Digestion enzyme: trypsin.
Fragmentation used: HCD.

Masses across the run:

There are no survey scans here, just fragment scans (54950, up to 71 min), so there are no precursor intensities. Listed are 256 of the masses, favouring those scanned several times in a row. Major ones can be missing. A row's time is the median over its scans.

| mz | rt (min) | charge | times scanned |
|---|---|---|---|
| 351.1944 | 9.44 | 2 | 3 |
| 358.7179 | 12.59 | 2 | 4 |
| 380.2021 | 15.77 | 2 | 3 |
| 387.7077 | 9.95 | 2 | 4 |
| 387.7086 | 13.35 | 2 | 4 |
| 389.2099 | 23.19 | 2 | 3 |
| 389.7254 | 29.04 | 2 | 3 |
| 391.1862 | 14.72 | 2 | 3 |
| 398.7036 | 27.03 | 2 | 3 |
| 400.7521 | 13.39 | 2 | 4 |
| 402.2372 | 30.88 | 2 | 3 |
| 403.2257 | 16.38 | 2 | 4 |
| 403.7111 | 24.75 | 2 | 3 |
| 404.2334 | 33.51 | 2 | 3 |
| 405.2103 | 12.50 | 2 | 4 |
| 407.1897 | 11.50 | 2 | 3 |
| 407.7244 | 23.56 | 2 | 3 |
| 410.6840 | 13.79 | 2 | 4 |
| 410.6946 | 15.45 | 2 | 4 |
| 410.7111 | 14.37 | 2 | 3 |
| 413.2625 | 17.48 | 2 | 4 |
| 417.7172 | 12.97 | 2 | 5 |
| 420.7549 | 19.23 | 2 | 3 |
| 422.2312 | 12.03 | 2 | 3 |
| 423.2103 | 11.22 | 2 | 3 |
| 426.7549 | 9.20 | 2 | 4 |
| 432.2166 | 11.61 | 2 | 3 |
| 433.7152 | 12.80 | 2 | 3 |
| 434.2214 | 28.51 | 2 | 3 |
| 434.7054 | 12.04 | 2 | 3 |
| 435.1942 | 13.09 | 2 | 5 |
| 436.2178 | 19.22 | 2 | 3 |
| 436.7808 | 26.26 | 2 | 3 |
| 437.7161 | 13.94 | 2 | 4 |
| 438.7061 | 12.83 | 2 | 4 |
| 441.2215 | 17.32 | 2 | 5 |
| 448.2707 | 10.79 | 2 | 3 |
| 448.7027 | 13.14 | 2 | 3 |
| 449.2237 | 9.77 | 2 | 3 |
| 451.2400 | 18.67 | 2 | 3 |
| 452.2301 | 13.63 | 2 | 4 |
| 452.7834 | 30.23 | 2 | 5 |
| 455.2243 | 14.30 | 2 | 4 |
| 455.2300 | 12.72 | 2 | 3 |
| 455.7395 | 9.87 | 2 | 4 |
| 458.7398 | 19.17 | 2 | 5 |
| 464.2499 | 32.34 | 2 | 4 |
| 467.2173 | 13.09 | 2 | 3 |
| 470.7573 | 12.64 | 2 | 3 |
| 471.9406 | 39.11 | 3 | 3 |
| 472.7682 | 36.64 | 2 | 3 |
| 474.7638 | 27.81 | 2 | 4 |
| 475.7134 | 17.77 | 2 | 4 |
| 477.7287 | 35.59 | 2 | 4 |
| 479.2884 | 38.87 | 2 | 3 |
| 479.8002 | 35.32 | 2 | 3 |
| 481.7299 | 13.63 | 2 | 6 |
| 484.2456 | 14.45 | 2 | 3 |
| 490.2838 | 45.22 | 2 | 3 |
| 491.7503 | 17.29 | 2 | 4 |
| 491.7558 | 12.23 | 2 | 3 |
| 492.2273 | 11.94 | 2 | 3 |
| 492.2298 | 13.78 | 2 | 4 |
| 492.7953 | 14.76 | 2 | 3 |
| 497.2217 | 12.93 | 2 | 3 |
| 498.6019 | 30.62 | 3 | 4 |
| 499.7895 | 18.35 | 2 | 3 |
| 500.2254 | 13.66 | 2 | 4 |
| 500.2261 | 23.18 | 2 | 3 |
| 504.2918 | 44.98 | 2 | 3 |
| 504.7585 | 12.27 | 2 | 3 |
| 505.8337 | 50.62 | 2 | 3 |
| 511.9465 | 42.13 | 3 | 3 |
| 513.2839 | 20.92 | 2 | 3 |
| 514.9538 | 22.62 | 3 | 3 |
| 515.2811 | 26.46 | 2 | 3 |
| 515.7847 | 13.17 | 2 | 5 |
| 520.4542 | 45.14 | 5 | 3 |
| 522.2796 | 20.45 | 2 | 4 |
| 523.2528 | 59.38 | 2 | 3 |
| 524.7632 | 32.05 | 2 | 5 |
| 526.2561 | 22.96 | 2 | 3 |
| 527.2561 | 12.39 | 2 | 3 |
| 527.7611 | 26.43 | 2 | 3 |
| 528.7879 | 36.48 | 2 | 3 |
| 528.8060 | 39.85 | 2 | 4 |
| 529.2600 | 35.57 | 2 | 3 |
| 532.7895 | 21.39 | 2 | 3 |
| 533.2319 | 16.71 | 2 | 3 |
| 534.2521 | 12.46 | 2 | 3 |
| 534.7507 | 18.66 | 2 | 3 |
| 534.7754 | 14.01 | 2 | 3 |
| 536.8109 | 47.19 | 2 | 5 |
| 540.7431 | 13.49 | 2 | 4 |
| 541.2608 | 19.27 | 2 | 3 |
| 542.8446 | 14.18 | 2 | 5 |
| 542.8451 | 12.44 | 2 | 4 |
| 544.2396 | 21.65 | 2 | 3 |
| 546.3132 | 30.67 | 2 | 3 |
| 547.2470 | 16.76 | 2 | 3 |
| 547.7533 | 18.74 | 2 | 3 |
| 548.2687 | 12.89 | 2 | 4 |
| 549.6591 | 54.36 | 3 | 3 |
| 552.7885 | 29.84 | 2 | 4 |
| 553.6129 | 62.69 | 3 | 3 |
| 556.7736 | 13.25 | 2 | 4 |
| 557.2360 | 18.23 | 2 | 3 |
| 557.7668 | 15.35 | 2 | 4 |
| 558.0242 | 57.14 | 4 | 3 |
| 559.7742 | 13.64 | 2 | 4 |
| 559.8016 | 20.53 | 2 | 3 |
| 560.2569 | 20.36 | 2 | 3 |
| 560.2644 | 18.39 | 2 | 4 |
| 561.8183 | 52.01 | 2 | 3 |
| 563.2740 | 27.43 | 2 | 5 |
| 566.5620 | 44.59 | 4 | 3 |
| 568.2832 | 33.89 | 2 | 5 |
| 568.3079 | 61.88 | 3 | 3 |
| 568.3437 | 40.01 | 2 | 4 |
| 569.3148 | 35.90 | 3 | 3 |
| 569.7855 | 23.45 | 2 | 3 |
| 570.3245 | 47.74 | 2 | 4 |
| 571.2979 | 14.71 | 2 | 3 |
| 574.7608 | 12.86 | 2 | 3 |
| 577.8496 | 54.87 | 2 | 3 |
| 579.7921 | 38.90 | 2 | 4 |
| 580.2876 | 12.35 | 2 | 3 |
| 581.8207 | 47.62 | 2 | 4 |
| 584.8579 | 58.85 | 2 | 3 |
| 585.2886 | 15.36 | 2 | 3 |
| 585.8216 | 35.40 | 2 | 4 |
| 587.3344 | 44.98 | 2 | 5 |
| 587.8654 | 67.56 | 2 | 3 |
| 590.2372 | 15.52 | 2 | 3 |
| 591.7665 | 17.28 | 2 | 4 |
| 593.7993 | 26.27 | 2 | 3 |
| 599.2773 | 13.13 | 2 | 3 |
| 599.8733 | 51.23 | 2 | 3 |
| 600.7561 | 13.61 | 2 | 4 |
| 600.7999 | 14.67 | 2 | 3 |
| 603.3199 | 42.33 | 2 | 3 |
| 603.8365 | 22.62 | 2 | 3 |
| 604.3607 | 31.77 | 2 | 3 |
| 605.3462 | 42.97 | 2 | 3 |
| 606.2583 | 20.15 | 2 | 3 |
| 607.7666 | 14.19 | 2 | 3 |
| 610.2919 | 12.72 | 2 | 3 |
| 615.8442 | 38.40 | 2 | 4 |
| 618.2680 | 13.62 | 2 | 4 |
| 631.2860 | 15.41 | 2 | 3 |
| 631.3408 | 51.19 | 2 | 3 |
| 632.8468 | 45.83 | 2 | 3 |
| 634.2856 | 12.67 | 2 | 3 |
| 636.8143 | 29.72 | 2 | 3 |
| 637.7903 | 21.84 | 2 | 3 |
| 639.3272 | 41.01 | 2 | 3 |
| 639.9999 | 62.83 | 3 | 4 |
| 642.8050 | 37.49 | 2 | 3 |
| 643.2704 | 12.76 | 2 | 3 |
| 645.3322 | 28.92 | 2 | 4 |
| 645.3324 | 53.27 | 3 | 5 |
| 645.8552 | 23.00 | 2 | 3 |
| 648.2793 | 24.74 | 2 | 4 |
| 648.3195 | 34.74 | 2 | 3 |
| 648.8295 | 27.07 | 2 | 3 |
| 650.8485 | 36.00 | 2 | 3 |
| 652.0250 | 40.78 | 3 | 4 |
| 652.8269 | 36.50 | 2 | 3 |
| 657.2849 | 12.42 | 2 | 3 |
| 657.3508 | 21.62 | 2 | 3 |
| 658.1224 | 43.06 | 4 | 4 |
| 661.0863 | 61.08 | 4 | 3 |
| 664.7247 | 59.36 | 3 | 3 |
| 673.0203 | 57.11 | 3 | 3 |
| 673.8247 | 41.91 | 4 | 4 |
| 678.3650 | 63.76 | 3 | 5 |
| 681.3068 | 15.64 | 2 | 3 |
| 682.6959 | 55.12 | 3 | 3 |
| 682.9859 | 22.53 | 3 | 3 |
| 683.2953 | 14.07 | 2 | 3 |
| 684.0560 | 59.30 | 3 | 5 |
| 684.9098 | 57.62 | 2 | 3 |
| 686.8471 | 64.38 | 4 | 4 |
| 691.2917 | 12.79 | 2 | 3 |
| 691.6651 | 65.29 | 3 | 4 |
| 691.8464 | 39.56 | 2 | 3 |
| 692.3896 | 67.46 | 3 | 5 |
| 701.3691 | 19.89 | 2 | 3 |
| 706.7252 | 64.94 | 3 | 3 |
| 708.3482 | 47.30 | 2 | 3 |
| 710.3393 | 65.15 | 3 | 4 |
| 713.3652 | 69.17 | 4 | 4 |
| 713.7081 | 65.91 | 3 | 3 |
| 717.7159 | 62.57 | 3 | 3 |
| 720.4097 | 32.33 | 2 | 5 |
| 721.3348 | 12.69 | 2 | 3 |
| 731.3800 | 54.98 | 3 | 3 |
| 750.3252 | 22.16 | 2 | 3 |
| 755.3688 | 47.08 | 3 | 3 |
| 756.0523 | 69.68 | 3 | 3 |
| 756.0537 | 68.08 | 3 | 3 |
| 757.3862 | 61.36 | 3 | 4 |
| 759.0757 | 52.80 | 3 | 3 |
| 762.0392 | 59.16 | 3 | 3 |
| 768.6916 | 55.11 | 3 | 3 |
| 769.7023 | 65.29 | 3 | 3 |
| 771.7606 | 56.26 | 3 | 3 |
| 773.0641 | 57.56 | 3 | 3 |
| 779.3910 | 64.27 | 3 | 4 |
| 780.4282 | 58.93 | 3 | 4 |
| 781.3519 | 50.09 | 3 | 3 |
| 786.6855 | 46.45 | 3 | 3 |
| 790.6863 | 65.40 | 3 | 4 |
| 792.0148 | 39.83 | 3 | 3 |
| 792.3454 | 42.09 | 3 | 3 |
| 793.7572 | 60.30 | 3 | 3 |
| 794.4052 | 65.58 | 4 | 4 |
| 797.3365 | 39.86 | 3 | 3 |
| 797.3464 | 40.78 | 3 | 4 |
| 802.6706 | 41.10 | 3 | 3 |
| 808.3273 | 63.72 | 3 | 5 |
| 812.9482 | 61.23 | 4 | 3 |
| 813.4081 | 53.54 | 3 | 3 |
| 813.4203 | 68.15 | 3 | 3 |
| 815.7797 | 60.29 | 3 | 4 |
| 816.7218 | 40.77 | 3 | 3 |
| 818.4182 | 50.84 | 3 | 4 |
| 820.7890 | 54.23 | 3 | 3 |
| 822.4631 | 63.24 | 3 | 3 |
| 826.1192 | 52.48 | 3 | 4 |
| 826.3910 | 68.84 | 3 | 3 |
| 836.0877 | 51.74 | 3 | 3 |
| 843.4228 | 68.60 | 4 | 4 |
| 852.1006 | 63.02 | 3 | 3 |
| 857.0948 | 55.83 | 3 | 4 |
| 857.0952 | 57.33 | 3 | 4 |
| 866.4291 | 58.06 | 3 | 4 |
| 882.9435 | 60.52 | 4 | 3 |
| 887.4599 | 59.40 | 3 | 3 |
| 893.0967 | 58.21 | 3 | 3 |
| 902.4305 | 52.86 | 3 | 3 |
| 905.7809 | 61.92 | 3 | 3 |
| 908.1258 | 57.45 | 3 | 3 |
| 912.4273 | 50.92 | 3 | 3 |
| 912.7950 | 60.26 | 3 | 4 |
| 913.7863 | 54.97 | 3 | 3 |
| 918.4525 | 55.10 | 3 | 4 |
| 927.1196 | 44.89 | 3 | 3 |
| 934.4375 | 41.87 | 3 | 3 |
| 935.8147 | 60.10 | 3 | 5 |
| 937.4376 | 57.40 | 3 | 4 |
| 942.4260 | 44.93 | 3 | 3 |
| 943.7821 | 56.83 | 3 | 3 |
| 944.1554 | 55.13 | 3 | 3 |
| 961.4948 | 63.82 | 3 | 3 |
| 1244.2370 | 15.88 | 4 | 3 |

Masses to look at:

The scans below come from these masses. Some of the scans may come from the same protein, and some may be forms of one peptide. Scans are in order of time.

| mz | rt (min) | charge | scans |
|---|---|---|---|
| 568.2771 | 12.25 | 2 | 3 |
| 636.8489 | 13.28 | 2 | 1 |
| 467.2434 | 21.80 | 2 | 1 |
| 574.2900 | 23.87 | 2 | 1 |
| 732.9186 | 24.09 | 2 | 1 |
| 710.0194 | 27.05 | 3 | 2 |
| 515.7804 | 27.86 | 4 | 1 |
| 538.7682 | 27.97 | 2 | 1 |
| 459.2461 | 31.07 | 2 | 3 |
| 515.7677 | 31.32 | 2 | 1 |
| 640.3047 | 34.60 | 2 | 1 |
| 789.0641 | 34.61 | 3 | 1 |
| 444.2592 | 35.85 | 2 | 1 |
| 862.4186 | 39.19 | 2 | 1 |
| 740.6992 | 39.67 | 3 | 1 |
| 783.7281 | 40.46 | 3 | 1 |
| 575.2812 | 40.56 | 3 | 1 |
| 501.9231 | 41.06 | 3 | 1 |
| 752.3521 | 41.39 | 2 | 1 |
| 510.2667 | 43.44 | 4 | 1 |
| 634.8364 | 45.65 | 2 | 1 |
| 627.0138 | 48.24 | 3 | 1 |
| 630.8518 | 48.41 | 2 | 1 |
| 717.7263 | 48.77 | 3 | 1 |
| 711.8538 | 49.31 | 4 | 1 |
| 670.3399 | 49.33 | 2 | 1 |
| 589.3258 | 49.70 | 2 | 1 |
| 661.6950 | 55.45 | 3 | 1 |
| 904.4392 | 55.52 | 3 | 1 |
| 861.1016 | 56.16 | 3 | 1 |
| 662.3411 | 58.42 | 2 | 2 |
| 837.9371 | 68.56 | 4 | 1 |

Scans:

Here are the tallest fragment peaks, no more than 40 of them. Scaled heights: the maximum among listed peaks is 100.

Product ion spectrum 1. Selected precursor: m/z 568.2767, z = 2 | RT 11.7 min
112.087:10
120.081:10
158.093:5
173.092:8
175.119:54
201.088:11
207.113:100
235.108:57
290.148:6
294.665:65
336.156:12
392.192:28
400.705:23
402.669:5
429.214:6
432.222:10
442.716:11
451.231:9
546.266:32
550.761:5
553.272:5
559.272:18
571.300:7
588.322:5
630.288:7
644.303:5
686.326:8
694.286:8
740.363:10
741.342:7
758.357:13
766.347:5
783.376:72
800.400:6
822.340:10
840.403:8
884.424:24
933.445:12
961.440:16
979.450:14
Best hit: SFTPDRQER (prob. 99%)
Interpreted peaks: {"175.119": "y1", "432.222": "y3", "588.322": "y4", "294.665": "y4 2+", "800.400": "y6", "400.705": "y6 2+", "451.231": "y7 2+", "235.108": "b2", "336.156": "b3", "961.440": "b8", "158.093": "y1-NH3", "571.300": "y4-NH3", "783.376": "y6-NH3", "392.192": "y6-NH3 2+", "884.424": "y7-NH3", "442.716": "y7-NH3 2+", "686.326": "b6-H2O", "207.113": "a2", "933.445": "a8", "559.272": "prec-H2O 2+", "112.087": "R-NH3 immonium", "120.081": "F immonium"}

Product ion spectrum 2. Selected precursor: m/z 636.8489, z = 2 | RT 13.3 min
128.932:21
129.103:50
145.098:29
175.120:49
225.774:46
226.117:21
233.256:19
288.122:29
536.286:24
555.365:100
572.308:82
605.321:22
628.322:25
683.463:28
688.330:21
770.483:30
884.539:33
Best hit: TADTNSKPIVAR (prob. 99%)
Interpreted peaks: {"175.120": "y1", "555.365": "y5", "683.463": "y6", "884.539": "y8", "288.122": "b3", "145.098": "a2"}

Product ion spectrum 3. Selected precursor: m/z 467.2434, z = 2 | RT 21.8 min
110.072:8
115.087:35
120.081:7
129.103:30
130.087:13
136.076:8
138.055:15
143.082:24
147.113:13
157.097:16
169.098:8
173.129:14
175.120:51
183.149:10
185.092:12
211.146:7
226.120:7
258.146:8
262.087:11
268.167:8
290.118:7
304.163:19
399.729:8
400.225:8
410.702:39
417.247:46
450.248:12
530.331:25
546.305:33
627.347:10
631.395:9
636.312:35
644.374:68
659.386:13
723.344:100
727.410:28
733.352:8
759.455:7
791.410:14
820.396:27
Best hit: AAM[+15.9949]NLLER (prob. 99%)
Interpreted peaks: {"175.120": "y1", "304.163": "y2", "417.247": "y3", "530.331": "y4", "644.374": "y5", "791.410": "y6", "143.082": "b2", "290.118": "b3", "627.347": "y5-NH3", "727.410": "y6-CH4SO", "226.120": "b3-CH4SO", "115.087": "a2"}

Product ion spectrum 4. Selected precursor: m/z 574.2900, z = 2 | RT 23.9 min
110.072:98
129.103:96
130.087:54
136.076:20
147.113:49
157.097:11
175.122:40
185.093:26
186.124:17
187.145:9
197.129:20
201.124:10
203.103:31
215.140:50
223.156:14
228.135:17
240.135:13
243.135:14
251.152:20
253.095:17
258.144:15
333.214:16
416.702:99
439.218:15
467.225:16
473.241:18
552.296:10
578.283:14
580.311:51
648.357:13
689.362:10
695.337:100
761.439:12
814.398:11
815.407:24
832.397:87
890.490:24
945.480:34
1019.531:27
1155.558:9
Best hit: TTLHDLYER (prob. 99%)
Interpreted peaks: {"467.225": "y3", "580.311": "y4", "695.337": "y5", "832.397": "y6", "416.702": "y6 2+", "945.480": "y7", "473.241": "y7 2+", "203.103": "b2", "185.093": "b2-H2O", "187.145": "int. TL-CO", "197.129": "int. TL-H2O", "215.140": "int. TL", "223.156": "int. LH-CO", "251.152": "int. LH", "253.095": "int. HD", "110.072": "H immonium", "136.076": "Y immonium"}
Likely co-fragmented peptide: KEELSLDSVK, 2+, precursor 574.31. Ions: y1 147.113, b2 258.144, y3 333.214, y6 648.357, y7 761.439, y8 890.490, y9 1019.531

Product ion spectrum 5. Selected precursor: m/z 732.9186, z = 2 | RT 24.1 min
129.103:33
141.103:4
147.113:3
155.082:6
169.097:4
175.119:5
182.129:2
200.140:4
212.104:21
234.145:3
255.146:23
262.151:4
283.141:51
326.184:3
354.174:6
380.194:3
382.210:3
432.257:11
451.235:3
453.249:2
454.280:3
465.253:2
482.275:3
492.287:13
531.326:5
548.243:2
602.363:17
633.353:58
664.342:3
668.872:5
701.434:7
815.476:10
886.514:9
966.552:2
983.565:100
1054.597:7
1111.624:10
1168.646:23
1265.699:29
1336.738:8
Best hit: KAPGGAPANVAVGISR (prob. 99%)
Interpreted peaks: {"175.119": "y1", "262.151": "y2", "432.257": "y4", "531.326": "y5", "602.363": "y6", "701.434": "y7", "815.476": "y8", "886.514": "y9", "983.565": "y10", "492.287": "y10 2+", "1054.597": "y11", "1111.624": "y12", "1168.646": "y13", "1265.699": "y14", "633.353": "y14 2+", "1336.738": "y15", "668.872": "y15 2+", "200.140": "b2", "482.275": "b6", "182.129": "b2-H2O", "454.280": "a6", "141.103": "int. AP-CO", "155.082": "int. PG", "169.097": "int. AP", "212.104": "int. PGG", "283.141": "int. PAN", "380.194": "int. PGGAP", "382.210": "int. PANV", "453.249": "int. PANVA"}

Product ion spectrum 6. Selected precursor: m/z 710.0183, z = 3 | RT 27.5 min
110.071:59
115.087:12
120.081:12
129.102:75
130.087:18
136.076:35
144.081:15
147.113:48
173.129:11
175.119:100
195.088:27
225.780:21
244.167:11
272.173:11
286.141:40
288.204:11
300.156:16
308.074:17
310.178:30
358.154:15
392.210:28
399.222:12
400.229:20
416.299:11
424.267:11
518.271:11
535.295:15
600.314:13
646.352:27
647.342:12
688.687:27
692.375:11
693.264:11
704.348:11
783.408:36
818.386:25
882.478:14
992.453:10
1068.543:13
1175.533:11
Best hit: RGM[+15.9949]SQLELEDAVHDDLKR (prob. 90%)
Interpreted peaks: {"175.119": "y1", "416.299": "y3", "646.352": "y5", "783.408": "y6", "392.210": "y6 2+", "882.478": "y7", "1068.543": "y9", "818.386": "b7", "1175.533": "b10", "688.687": "prec-CH4SO 3+", "704.348": "prec-NH3 3+", "286.141": "int. DAV", "110.071": "H immonium"}

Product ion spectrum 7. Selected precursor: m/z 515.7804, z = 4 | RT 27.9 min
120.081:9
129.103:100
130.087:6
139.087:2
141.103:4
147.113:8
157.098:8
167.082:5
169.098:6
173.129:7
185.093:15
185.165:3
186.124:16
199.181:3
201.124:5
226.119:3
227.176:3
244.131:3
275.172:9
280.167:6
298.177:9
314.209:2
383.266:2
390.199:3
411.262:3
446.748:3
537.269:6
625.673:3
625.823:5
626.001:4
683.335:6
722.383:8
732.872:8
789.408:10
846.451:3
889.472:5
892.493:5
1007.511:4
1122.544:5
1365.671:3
Best hit: GKPSIIVDKDDGLGKFDGAK (prob. 99%)
Interpreted peaks: {"147.113": "y1", "275.172": "y3", "390.199": "y4", "537.269": "y5", "722.383": "y7", "892.493": "y9", "446.748": "y9 2+", "1007.511": "y10", "1122.544": "y11", "625.823": "y12 2+", "1365.671": "y13", "683.335": "y13 2+", "732.872": "y14 2+", "789.408": "y15 2+", "889.472": "y17 2+", "625.673": "y18 3+", "186.124": "b2", "129.103": "y1-H2O", "130.087": "y1-NH3", "201.124": "y2-NH3", "169.098": "b2-NH3", "157.098": "int. PS-CO", "167.082": "int. PS-H2O", "185.093": "int. PS", "199.181": "int. II-CO", "227.176": "int. II", "244.131": "int. DK", "280.167": "int. PSI-H2O", "298.177": "int. PSI", "314.209": "int. SII", "411.262": "int. PSII", "120.081": "F immonium", "626.001": "y18 3+ M+1"}

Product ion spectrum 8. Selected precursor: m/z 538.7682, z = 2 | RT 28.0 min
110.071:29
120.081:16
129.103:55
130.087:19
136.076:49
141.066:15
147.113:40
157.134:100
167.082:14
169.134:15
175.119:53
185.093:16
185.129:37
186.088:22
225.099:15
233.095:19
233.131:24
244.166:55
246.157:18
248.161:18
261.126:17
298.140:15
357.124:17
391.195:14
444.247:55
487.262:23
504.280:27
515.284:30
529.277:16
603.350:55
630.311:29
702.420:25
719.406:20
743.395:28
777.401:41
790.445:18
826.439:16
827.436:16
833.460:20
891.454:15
Best hit: EMSGVTIDPK (prob. 60%)
Interpreted peaks: {"147.113": "y1", "244.166": "y2", "129.103": "y1-H2O", "130.087": "y1-NH3", "233.095": "a2"}
Likely co-fragmented peptide: ALM[+15.9949]LDAPAEK, 2+, precursor 537.78. Ions: b2 185.129, y4 444.247, y5 515.284, y6 630.311, y7 743.395

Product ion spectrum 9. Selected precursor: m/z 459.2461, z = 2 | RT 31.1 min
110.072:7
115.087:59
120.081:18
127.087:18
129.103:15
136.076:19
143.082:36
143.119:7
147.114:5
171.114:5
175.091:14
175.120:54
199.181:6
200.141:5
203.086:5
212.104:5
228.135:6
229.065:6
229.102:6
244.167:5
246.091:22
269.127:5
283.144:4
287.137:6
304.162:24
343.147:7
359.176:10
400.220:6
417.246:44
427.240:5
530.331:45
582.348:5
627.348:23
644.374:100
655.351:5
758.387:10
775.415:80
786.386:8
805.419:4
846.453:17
Against scan 3, this peptide measures about 15.99 Da lighter. The peaks in common include scan 3's b2, y1, y2, y3, y4 and y5. Shifted by that mass: that scan's y6 to 775.415.
Best hit: AAMNLLER (prob. 99%)
Interpreted peaks: {"175.120": "y1", "304.162": "y2", "417.246": "y3", "530.331": "y4", "644.374": "y5", "775.415": "y6", "846.453": "y7", "143.082": "b2", "287.137": "y2-NH3", "400.220": "y3-NH3", "627.348": "y5-NH3", "758.387": "y6-NH3", "115.087": "a2", "175.091": "int. AM-CO", "200.141": "int. NL-CO", "203.086": "int. AM", "228.135": "int. NL", "246.091": "int. MN", "359.176": "int. MNL"}

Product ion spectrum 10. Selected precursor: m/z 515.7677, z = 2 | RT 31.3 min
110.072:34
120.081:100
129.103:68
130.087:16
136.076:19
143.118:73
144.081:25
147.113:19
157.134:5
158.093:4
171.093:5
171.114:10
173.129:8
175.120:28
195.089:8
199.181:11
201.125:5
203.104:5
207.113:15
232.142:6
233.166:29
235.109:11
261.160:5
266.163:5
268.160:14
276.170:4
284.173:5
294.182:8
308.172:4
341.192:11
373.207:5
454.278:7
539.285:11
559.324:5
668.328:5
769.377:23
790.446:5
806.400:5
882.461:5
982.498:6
Best hit: FLTESGTFK isolated at M+1 (prob. 99%)
Interpreted peaks: {"147.113": "y1", "294.182": "y2", "539.285": "y5", "668.328": "y6", "769.377": "y7", "882.461": "y8", "261.160": "b2", "129.103": "y1-H2O", "130.087": "y1-NH3", "276.170": "y2-H2O", "233.166": "a2", "120.081": "F immonium"}

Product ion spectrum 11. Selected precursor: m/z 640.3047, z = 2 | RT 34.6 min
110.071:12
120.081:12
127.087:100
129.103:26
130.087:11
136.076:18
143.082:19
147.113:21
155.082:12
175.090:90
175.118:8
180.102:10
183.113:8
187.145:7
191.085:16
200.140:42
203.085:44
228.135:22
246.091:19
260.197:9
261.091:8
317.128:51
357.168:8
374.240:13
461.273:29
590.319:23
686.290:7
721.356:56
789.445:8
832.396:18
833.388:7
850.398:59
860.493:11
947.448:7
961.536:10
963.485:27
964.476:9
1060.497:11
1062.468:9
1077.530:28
Best hit: AMNLEMESNLK (prob. 99%)
Interpreted peaks: {"147.113": "y1", "260.197": "y2", "374.240": "y3", "461.273": "y4", "590.319": "y5", "721.356": "y6", "850.398": "y7", "963.485": "y8", "1077.530": "y9", "203.085": "b2", "317.128": "b3", "129.103": "y1-H2O", "130.087": "y1-NH3", "832.396": "y7-H2O", "1060.497": "y9-NH3", "175.090": "a2", "200.140": "int. NL-CO", "228.135": "int. NL", "246.091": "int. MN", "261.091": "int. EM"}

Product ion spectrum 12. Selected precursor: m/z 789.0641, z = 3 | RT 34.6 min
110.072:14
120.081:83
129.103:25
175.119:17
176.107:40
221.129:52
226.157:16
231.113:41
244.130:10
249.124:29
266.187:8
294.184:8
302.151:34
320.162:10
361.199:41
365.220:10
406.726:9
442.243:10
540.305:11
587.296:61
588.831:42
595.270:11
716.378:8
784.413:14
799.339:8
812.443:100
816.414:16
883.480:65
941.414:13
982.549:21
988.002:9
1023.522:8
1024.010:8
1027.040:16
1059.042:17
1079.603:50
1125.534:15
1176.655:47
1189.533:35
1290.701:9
Best hit: FTAATLEHGM[+15.9949]NPPVAPKPEWR (prob. 99%)
Interpreted peaks: {"175.119": "y1", "361.199": "y2", "587.296": "y4", "812.443": "y6", "406.726": "y6 2+", "883.480": "y7", "442.243": "y7 2+", "982.549": "y8", "1079.603": "y9", "540.305": "y9 2+", "1176.655": "y10", "588.831": "y10 2+", "1290.701": "y11", "816.414": "y14 2+", "988.002": "y17 2+", "1023.522": "y18 2+", "1059.042": "y19 2+", "249.124": "b2", "320.162": "b3", "1189.533": "b11", "595.270": "b11 2+", "784.413": "y14-CH4SO 2+", "1027.040": "y19-CH4SO 2+", "231.113": "b2-H2O", "302.151": "b3-H2O", "1125.534": "b11-CH4SO", "221.129": "a2", "226.157": "int. PK", "244.130": "int. TAA", "294.184": "int. PPV", "365.220": "int. PPVA", "110.072": "H immonium", "120.081": "F immonium"}

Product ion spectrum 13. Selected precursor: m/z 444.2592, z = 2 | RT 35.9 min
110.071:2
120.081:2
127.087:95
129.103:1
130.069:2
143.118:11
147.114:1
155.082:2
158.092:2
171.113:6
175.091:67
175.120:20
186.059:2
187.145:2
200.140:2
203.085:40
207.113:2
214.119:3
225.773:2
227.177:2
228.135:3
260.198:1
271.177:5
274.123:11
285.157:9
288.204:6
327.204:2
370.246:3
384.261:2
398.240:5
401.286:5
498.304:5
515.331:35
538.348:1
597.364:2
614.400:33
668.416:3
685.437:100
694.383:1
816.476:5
Best hit: AMAVNLLR (prob. 99%)
Interpreted peaks: {"175.120": "y1", "288.204": "y2", "401.286": "y3", "515.331": "y4", "614.400": "y5", "685.437": "y6", "816.476": "y7", "203.085": "b2", "274.123": "b3", "158.092": "y1-NH3", "271.177": "y2-NH3", "384.261": "y3-NH3", "498.304": "y4-NH3", "668.416": "y6-NH3", "175.091": "a2", "143.118": "int. AV-CO", "171.113": "int. AV", "200.140": "int. NL-CO", "214.119": "int. VN", "227.177": "int. LL", "228.135": "int. NL", "285.157": "int. AVN", "327.204": "int. VNL", "398.240": "int. AVNL"}

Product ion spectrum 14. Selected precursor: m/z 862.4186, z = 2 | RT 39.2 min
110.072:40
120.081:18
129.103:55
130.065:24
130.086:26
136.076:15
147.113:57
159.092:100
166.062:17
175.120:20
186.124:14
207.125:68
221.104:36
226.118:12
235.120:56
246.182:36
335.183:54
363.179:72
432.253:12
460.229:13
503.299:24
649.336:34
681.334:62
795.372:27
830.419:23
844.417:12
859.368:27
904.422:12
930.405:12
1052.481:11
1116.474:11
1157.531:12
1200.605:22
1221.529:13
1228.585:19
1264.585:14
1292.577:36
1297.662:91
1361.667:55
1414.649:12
Best hit: GAPHPPSM[+15.9949]LMADAWVK (prob. 70%); GAPHPPSMLM[+15.9949]ADAWVK (prob. 25%)
Same sequence; the site is what is uncertain.
Interpreted peaks, taking the likeliest candidate: {"147.113": "y1", "246.182": "y2", "432.253": "y3", "503.299": "y4", "1264.585": "y11", "1361.667": "y12", "681.334": "y12 2+", "226.118": "b3", "363.179": "b4", "460.229": "b5", "904.422": "b9", "1221.529": "b12", "1292.577": "b13", "129.103": "y1-H2O", "130.086": "y1-NH3", "1200.605": "y11-CH4SO", "1297.662": "y12-CH4SO", "649.336": "y12-CH4SO 2+", "1228.585": "b13-CH4SO", "335.183": "a4", "830.419": "prec-CH4SO 2+", "207.125": "int. PH-CO", "235.120": "int. PH", "110.072": "H immonium", "159.092": "W immonium"}

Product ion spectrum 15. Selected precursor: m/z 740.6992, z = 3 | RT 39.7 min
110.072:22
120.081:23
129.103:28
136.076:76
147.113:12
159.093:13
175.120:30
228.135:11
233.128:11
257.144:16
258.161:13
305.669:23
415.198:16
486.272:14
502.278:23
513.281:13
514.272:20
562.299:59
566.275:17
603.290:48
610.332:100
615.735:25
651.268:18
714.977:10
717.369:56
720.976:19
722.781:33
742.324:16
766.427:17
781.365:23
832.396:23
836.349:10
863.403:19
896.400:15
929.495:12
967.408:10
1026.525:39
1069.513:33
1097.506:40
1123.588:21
Best hit: YRAPDPYYAPPYGVPPPGSR (prob. 90%)
Interpreted peaks: {"175.120": "y1", "513.281": "y5", "257.144": "y5 2+", "610.332": "y6", "305.669": "y6 2+", "766.427": "y8", "929.495": "y9", "1026.525": "y10", "1123.588": "y11", "562.299": "y11 2+", "603.290": "b5", "863.403": "b7", "1097.506": "b9", "1069.513": "a9", "415.198": "int. PPYG", "136.076": "Y immonium"}

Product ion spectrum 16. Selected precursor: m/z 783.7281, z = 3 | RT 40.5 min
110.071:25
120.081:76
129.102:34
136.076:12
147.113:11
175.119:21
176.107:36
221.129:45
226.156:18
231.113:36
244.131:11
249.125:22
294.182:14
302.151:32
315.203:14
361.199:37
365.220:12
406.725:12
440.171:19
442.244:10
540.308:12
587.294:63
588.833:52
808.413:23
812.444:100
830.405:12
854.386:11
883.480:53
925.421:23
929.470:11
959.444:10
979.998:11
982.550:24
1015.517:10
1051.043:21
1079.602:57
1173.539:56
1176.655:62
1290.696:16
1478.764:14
Relative to scan 12, this peptide measures about 16.01 Da lighter. Shared peaks include that scan's y7, y7 2+, y8, y9, y9 2+, y10, y10 2+ and y11. Moved by the same mass, divided by the ion's charge: that scan's b11 to 1173.539, y14 2+ to 808.413, y17 2+ to 979.998, y18 2+ to 1015.517, y19 2+ to 1051.043.
Best hit: FTAATLEHGMNPPVAPKPEWR (prob. 99%)
Interpreted peaks: {"175.119": "y1", "361.199": "y2", "587.294": "y4", "812.444": "y6", "406.725": "y6 2+", "883.480": "y7", "442.244": "y7 2+", "982.550": "y8", "1079.602": "y9", "540.308": "y9 2+", "1176.655": "y10", "588.833": "y10 2+", "1290.696": "y11", "1478.764": "y13", "808.413": "y14 2+", "929.470": "y16 2+", "979.998": "y17 2+", "1015.517": "y18 2+", "1051.043": "y19 2+", "249.125": "b2", "1173.539": "b11", "231.113": "b2-H2O", "302.151": "b3-H2O", "221.129": "a2", "226.156": "int. PK", "244.131": "int. TAA", "294.182": "int. PPV", "365.220": "int. PPVA", "440.171": "int. HGMN", "110.071": "H immonium", "120.081": "F immonium"}

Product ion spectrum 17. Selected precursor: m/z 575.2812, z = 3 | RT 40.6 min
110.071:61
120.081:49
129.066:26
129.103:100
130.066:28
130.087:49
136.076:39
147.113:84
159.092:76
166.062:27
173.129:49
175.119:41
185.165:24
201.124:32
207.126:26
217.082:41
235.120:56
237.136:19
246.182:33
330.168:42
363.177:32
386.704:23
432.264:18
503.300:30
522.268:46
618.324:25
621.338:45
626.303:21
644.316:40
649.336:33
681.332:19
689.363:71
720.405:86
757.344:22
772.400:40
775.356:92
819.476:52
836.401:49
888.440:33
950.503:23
Best hit: GAPHPPSMLM[+15.9949]ADAWVK (prob. 99%)
Interpreted peaks: {"147.113": "y1", "246.182": "y2", "432.264": "y3", "503.300": "y4", "618.324": "y5", "689.363": "y6", "836.401": "y7", "681.332": "y12 2+", "129.066": "b2", "363.177": "b4", "644.316": "b7", "775.356": "b8", "888.440": "b9", "129.103": "y1-H2O", "130.087": "y1-NH3", "772.400": "y7-CH4SO", "649.336": "y12-CH4SO 2+", "626.303": "b7-H2O", "757.344": "b8-H2O", "207.126": "int. PH-CO", "235.120": "int. PH", "110.071": "H immonium", "159.092": "W immonium"}

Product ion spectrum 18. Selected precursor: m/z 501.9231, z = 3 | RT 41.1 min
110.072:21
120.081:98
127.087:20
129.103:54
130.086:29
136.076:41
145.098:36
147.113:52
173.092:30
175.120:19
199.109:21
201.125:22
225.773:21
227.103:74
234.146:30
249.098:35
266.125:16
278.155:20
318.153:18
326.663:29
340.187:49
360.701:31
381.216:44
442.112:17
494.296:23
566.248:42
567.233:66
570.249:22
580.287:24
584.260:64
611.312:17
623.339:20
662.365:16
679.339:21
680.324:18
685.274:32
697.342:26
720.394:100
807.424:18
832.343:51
Best hit: QHGFNISPEIFSK (prob. 99%)
Interpreted peaks: {"147.113": "y1", "234.146": "y2", "381.216": "y3", "494.296": "y4", "623.339": "y5", "720.394": "y6", "360.701": "y6 2+", "807.424": "y7", "266.125": "b2", "584.260": "b5", "697.342": "b6", "679.339": "b12 2+", "129.103": "y1-H2O", "130.086": "y1-NH3", "611.312": "y11-NH3 2+", "249.098": "b2-NH3", "566.248": "b5-H2O", "567.233": "b5-NH3", "680.324": "b6-NH3", "199.109": "int. PE-CO", "201.125": "int. IS", "227.103": "int. PE", "340.187": "int. PEI", "110.072": "H immonium", "120.081": "F immonium"}

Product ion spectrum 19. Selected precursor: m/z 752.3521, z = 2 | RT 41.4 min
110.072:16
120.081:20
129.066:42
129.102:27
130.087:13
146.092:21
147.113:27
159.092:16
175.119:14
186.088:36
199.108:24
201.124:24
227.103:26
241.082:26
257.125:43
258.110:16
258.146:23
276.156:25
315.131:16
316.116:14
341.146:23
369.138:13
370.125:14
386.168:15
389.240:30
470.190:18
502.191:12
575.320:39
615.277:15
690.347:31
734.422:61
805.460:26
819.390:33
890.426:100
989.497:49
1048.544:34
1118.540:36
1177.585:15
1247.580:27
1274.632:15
Best hit: AGQEEVAEDWLEK (prob. 99%)
Interpreted peaks: {"147.113": "y1", "276.156": "y2", "389.240": "y3", "575.320": "y4", "690.347": "y5", "819.390": "y6", "890.426": "y7", "989.497": "y8", "1118.540": "y9", "1247.580": "y10", "129.066": "b2", "257.125": "b3", "386.168": "b4", "129.102": "y1-H2O", "130.087": "y1-NH3", "258.146": "y2-H2O", "369.138": "b4-NH3", "186.088": "int. GQ", "258.110": "int. QE", "315.131": "int. GQE", "316.116": "int. AED", "502.191": "int. AEDW", "159.092": "W immonium"}
Likely co-fragmented peptide: EVPENEAPTTFLR, 2+, precursor 751.88. Ions: y1 175.119, y6 734.422, y7 805.460, y9 1048.544, y10 1177.585, y11 1274.632

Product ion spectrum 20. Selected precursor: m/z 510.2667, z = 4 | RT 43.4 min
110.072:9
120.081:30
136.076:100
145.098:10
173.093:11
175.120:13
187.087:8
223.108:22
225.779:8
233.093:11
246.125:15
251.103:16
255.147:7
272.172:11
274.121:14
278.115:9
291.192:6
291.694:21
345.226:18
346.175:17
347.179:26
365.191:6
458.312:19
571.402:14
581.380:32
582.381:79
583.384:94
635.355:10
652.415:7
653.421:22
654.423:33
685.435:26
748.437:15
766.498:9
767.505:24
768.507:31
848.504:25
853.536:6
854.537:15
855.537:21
Best hit: FAEQHGFLHEEIVNVIR (prob. 50%)
Interpreted peaks: {"175.120": "y1", "110.072": "H immonium", "120.081": "F immonium"}
Likely co-fragmented peptide: ATYNLLGLR, 2+, precursor 510.79. Ions: b2 173.093, y3 345.226, y4 458.312, y6 685.435, y7 848.504

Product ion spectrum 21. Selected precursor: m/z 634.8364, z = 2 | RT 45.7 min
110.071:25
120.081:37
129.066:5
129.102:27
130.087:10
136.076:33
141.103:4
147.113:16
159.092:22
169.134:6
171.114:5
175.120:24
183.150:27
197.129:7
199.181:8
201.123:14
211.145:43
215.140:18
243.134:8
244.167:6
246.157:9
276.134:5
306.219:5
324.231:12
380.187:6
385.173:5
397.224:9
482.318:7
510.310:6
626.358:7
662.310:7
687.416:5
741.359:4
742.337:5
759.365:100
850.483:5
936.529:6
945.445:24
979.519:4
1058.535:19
Best hit: LPLWPSEEAAR (prob. 85%)
Interpreted peaks: {"175.120": "y1", "246.157": "y2", "662.310": "y6", "759.365": "y7", "380.187": "y7 2+", "945.445": "y8", "1058.535": "y9", "211.145": "b2", "324.231": "b3", "510.310": "b4", "741.359": "y7-H2O", "742.337": "y7-NH3", "306.219": "b3-H2O", "183.150": "a2", "482.318": "a4", "397.224": "int. PLW", "159.092": "W immonium"}

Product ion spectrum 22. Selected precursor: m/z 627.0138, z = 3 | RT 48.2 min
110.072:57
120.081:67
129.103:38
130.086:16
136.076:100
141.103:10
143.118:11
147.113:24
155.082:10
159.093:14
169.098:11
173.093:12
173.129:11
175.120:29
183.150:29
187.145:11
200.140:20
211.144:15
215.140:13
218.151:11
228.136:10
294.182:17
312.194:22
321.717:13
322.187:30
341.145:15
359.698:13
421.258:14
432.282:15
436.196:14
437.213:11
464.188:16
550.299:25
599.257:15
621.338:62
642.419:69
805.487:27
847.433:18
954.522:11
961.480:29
Best hit: AIHVEAPENIYPLTIAK (prob. 99%)
Interpreted peaks: {"147.113": "y1", "218.151": "y2", "432.282": "y4", "642.419": "y6", "321.717": "y6 2+", "805.487": "y7", "322.187": "b3", "421.258": "b4", "550.299": "b5", "621.338": "b6", "359.698": "b7 2+", "847.433": "b8", "961.480": "b9", "129.103": "y1-H2O", "130.086": "y1-NH3", "200.140": "y2-H2O", "141.103": "int. AP-CO", "169.098": "int. AP", "183.150": "int. PL-CO", "187.145": "int. LT-CO", "211.144": "int. PL", "215.140": "int. LT", "228.136": "int. NI", "294.182": "int. PLT-H2O", "312.194": "int. PLT", "341.145": "int. PEN", "437.213": "int. HVEA", "110.072": "H immonium", "136.076": "Y immonium"}

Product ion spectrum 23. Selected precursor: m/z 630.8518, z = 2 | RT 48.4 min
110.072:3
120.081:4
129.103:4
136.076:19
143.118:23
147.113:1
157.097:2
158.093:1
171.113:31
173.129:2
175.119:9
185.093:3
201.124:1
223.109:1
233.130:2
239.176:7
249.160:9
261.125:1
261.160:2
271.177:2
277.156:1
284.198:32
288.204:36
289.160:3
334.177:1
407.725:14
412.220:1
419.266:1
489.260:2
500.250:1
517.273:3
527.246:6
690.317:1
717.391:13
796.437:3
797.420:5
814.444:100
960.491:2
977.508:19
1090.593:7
Best hit: GILYPSINDIR (prob. 99%)
Interpreted peaks: {"175.119": "y1", "288.204": "y2", "517.273": "y4", "717.391": "y6", "814.444": "y7", "407.725": "y7 2+", "977.508": "y8", "489.260": "y8 2+", "1090.593": "y9", "171.113": "b2", "284.198": "b3", "158.093": "y1-NH3", "271.177": "y2-NH3", "500.250": "y4-NH3", "796.437": "y7-H2O", "797.420": "y7-NH3", "143.118": "a2", "157.097": "int. PS-CO", "173.129": "int. SI-CO", "185.093": "int. PS", "201.124": "int. SI", "233.130": "int. YP-CO", "249.160": "int. LY-CO", "261.125": "int. YP", "277.156": "int. LY", "412.220": "int. PSIN", "527.246": "int. PSIND", "136.076": "Y immonium"}

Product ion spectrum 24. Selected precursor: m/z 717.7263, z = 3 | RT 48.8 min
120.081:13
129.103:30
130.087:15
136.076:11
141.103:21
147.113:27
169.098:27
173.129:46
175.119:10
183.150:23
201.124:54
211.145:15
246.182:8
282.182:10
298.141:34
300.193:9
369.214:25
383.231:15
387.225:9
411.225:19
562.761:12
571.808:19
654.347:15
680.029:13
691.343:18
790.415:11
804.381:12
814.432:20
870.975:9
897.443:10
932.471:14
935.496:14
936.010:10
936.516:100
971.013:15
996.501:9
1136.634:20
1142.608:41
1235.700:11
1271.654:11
Best hit: IPAEITAALEPIKDNEEAVK (prob. 99%)
Interpreted peaks: {"147.113": "y1", "246.182": "y2", "804.381": "y7", "932.471": "y8", "1142.608": "y10", "571.808": "y10 2+", "1271.654": "y11", "814.432": "y15 2+", "870.975": "y16 2+", "935.496": "y17 2+", "971.013": "y18 2+", "680.029": "y19 3+", "211.145": "b2", "282.182": "b3", "411.225": "b4", "129.103": "y1-H2O", "130.087": "y1-NH3", "300.193": "y3-NH3", "183.150": "a2", "383.231": "a4", "298.141": "int. PAE"}

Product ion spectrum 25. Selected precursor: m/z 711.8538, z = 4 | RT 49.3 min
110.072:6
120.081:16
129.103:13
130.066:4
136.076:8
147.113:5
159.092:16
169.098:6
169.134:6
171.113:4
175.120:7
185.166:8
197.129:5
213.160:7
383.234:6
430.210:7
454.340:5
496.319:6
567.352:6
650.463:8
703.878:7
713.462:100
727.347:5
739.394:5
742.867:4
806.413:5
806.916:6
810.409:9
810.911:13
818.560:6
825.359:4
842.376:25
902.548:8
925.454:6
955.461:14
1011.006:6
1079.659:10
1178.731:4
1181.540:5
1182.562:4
Best hit: DAVTHLTDAQEWAGGGSM[+15.9949]VGAILGSTKR (prob. 60%)
Interpreted peaks: {"175.120": "y1", "902.548": "y9", "703.878": "y15 2+", "739.394": "y16 2+", "1181.540": "b11", "110.072": "H immonium", "159.092": "W immonium"}

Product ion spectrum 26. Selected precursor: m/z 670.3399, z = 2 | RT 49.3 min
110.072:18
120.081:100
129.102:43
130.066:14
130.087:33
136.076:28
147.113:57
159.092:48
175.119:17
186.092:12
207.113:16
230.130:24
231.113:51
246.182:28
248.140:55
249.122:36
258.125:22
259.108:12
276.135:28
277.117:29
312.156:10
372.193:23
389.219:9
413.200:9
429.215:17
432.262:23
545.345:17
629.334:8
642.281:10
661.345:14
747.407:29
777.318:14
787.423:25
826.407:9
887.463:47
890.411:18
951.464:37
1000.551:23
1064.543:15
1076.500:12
Best hit: QFLGM[+15.9949]SDLWVK (prob. 99%)
Interpreted peaks: {"147.113": "y1", "246.182": "y2", "432.262": "y3", "545.345": "y4", "747.407": "y6", "951.464": "y8", "1064.543": "y9", "276.135": "b2", "389.219": "b3", "129.102": "y1-H2O", "130.087": "y1-NH3", "887.463": "y8-CH4SO", "1000.551": "y9-CH4SO", "258.125": "b2-H2O", "259.108": "b2-NH3", "372.193": "b3-NH3", "429.215": "b4-NH3", "777.318": "b7-H2O", "890.411": "b8-H2O", "248.140": "a2", "120.081": "F immonium", "159.092": "W immonium"}

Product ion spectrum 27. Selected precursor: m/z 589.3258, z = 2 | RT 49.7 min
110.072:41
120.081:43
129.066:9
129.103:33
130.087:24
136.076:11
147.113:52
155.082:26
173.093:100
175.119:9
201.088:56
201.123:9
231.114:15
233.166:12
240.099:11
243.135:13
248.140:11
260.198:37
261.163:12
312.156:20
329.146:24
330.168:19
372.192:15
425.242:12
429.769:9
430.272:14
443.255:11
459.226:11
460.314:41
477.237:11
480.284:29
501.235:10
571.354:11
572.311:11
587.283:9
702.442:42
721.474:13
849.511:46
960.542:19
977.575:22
Best hit: AEQFLESIIK (prob. 99%)
Interpreted peaks: {"147.113": "y1", "260.198": "y2", "460.314": "y4", "702.442": "y6", "849.511": "y7", "977.575": "y8", "201.088": "b2", "329.146": "b3", "129.103": "y1-H2O", "130.087": "y1-NH3", "960.542": "y8-NH3", "480.284": "y8-H2O 2+", "173.093": "a2", "201.123": "int. SI", "233.166": "int. FL-CO", "243.135": "int. LE", "261.163": "int. FL", "312.156": "int. LES-H2O", "330.168": "int. LES", "443.255": "int. LESI", "477.237": "int. FLES", "120.081": "F immonium"}

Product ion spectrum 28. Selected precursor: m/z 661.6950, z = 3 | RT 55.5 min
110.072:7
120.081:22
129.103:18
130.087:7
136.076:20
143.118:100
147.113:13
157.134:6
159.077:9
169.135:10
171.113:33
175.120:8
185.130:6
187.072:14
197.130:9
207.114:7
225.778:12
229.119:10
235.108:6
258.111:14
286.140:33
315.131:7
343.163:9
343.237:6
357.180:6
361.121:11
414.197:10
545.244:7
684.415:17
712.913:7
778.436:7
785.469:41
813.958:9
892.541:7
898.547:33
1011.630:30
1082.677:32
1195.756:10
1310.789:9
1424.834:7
Best hit: GLDAAMNDLALITGQRPVK (prob. 99%)
Interpreted peaks: {"147.113": "y1", "343.237": "y3", "684.415": "y6", "785.469": "y7", "898.547": "y8", "1011.630": "y9", "1082.677": "y10", "1195.756": "y11", "1310.789": "y12", "1424.834": "y13", "712.913": "y13 2+", "778.436": "y14 2+", "813.958": "y15 2+", "171.113": "b2", "286.140": "b3", "357.180": "b4", "129.103": "y1-H2O", "130.087": "y1-NH3", "143.118": "a2", "157.134": "int. LA-CO", "159.077": "int. TG", "169.135": "int. PV-CO", "185.130": "int. LA", "187.072": "int. DA", "197.130": "int. PV", "229.119": "int. LD", "258.111": "int. DAA", "343.163": "int. NDL", "361.121": "int. MND", "414.197": "int. NDLA"}

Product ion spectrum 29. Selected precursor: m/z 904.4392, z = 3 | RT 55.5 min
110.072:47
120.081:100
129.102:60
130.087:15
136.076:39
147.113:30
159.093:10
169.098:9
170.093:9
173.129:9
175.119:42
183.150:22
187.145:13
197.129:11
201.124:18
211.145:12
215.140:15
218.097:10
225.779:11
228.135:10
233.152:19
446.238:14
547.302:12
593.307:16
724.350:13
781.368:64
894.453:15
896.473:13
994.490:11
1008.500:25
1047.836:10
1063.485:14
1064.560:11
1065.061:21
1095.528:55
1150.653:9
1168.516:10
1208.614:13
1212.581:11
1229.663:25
Best hit: QLQPHEYNSGTFTLSNLGMFGVDR (prob. 90%)
Interpreted peaks: {"175.119": "y1", "446.238": "y4", "593.307": "y5", "724.350": "y6", "781.368": "y7", "894.453": "y8", "1008.500": "y9", "1095.528": "y10", "1208.614": "y11", "994.490": "b18 2+", "173.129": "int. LS-CO", "187.145": "int. TL-CO", "197.129": "int. TL-H2O", "201.124": "int. LS", "215.140": "int. TL", "228.135": "int. NL", "110.072": "H immonium", "120.081": "F immonium", "136.076": "Y immonium"}

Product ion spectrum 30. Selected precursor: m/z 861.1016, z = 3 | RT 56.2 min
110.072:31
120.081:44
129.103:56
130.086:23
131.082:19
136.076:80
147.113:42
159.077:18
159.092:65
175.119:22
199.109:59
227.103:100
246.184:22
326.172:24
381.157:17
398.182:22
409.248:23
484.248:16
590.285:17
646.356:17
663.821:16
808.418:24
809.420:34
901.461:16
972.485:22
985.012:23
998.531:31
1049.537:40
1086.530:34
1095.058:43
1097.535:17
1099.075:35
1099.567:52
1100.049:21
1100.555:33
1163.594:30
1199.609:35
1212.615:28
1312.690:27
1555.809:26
Best hit: ASPEVEEQVRFPDVPSYLEYVK (prob. 99%)
Interpreted peaks: {"147.113": "y1", "246.184": "y2", "409.248": "y3", "901.461": "y7", "998.531": "y8", "1212.615": "y10", "985.012": "y16 2+", "1049.537": "y17 2+", "1099.075": "y18 2+", "1163.594": "y19 2+", "808.418": "y20 3+", "159.077": "b2", "484.248": "b5", "129.103": "y1-H2O", "130.086": "y1-NH3", "131.082": "a2", "326.172": "int. PEV", "590.285": "int. PSYLE", "120.081": "F immonium", "136.076": "Y immonium"}

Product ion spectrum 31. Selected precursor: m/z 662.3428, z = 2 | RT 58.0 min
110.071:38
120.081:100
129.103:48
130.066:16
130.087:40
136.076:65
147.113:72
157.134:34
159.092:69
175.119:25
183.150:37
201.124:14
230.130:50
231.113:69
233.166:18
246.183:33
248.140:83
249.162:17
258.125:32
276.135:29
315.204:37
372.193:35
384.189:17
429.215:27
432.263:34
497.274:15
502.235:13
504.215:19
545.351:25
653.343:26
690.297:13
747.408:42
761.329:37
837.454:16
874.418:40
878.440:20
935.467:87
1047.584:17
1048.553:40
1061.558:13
Against scan 26, the neutral mass is about 15.99 Da lighter. The peaks in common include that scan's b2, y1, y2, y3, y4 and y6. Shifted by that mass: that scan's y8 to 935.467, y9 to 1048.553.
Best hit: QFLGMSDLWVK (prob. 99%)
Interpreted peaks: {"147.113": "y1", "246.183": "y2", "432.263": "y3", "545.351": "y4", "747.408": "y6", "878.440": "y7", "935.467": "y8", "1048.553": "y9", "276.135": "b2", "129.103": "y1-H2O", "130.087": "y1-NH3", "258.125": "b2-H2O", "372.193": "b3-NH3", "429.215": "b4-NH3", "761.329": "b7-H2O", "874.418": "b8-H2O", "248.140": "a2", "653.343": "prec-H2O 2+", "502.235": "int. SDLW", "120.081": "F immonium", "159.092": "W immonium"}

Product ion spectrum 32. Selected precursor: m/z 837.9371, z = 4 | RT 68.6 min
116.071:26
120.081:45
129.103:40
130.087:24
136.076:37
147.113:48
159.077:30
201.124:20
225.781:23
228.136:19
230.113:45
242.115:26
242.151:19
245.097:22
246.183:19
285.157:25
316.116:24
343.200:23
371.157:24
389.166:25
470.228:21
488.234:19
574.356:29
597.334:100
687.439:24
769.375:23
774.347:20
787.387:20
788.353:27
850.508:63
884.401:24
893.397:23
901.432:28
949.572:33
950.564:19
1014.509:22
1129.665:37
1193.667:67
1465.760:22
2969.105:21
Best hit: SATEVEGLNIAEDVTQLIGNTPM[+15.9949]VYLNTIVK (prob. 90%)
Interpreted peaks: {"147.113": "y1", "246.183": "y2", "574.356": "y5", "687.439": "y6", "850.508": "y7", "949.572": "y8", "1193.667": "y10", "597.334": "y10 2+", "1465.760": "y13", "159.077": "b2", "389.166": "b4", "488.234": "b5", "787.387": "b8", "901.432": "b9", "1014.509": "b10", "129.103": "y1-H2O", "130.087": "y1-NH3", "1129.665": "y10-CH4SO", "242.115": "b3-H2O", "371.157": "b4-H2O", "470.228": "b5-H2O", "769.375": "b8-H2O", "884.401": "b9-NH3", "201.124": "int. VT", "228.136": "int. LN", "230.113": "int. TQ", "242.151": "int. QL", "245.097": "int. PM[+15.9949]", "285.157": "int. GLN", "316.116": "int. AED", "343.200": "int. TQL", "136.076": "Y immonium"}

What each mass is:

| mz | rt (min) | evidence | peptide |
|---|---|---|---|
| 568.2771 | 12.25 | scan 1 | SFTPDRQER |
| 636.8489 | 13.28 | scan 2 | TADTNSKPIVAR |
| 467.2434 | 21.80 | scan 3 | AAM[+15.9949]NLLER |
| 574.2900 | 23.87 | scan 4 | TTLHDLYER |
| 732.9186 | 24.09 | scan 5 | KAPGGAPANVAVGISR |
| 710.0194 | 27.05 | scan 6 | RGM[+15.9949]SQLELEDAVHDDLKR |
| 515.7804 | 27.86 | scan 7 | GKPSIIVDKDDGLGKFDGAK |
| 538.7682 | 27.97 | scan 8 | EMSGVTIDPK (uncertain) |
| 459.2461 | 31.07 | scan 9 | AAMNLLER |
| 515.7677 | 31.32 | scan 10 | FLTESGTFK isolated at M+1 |
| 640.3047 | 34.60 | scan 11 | AMNLEMESNLK |
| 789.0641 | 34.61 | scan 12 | FTAATLEHGM[+15.9949]NPPVAPKPEWR |
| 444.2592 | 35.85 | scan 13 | AMAVNLLR |
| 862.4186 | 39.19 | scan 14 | GAPHPPSM[+15.9949]LMADAWVK (site uncertain) |
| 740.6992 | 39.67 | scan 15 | YRAPDPYYAPPYGVPPPGSR |
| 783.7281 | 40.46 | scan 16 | FTAATLEHGMNPPVAPKPEWR |
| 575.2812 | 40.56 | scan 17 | GAPHPPSMLM[+15.9949]ADAWVK |
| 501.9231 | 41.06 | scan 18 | QHGFNISPEIFSK |
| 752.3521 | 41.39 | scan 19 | AGQEEVAEDWLEK |
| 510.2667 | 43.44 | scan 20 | FAEQHGFLHEEIVNVIR (uncertain) |
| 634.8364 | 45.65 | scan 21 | LPLWPSEEAAR |
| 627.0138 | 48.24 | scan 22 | AIHVEAPENIYPLTIAK |
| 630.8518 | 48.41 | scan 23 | GILYPSINDIR |
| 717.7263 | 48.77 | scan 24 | IPAEITAALEPIKDNEEAVK |
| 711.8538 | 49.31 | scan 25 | DAVTHLTDAQEWAGGGSM[+15.9949]VGAILGSTKR (uncertain) |
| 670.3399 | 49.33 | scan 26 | QFLGM[+15.9949]SDLWVK |
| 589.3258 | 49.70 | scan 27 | AEQFLESIIK |
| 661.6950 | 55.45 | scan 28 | GLDAAMNDLALITGQRPVK |
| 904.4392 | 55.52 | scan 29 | QLQPHEYNSGTFTLSNLGMFGVDR |
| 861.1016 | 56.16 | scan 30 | ASPEVEEQVRFPDVPSYLEYVK |
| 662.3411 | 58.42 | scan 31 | QFLGMSDLWVK |
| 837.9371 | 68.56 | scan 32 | SATEVEGLNIAEDVTQLIGNTPM[+15.9949]VYLNTIVK |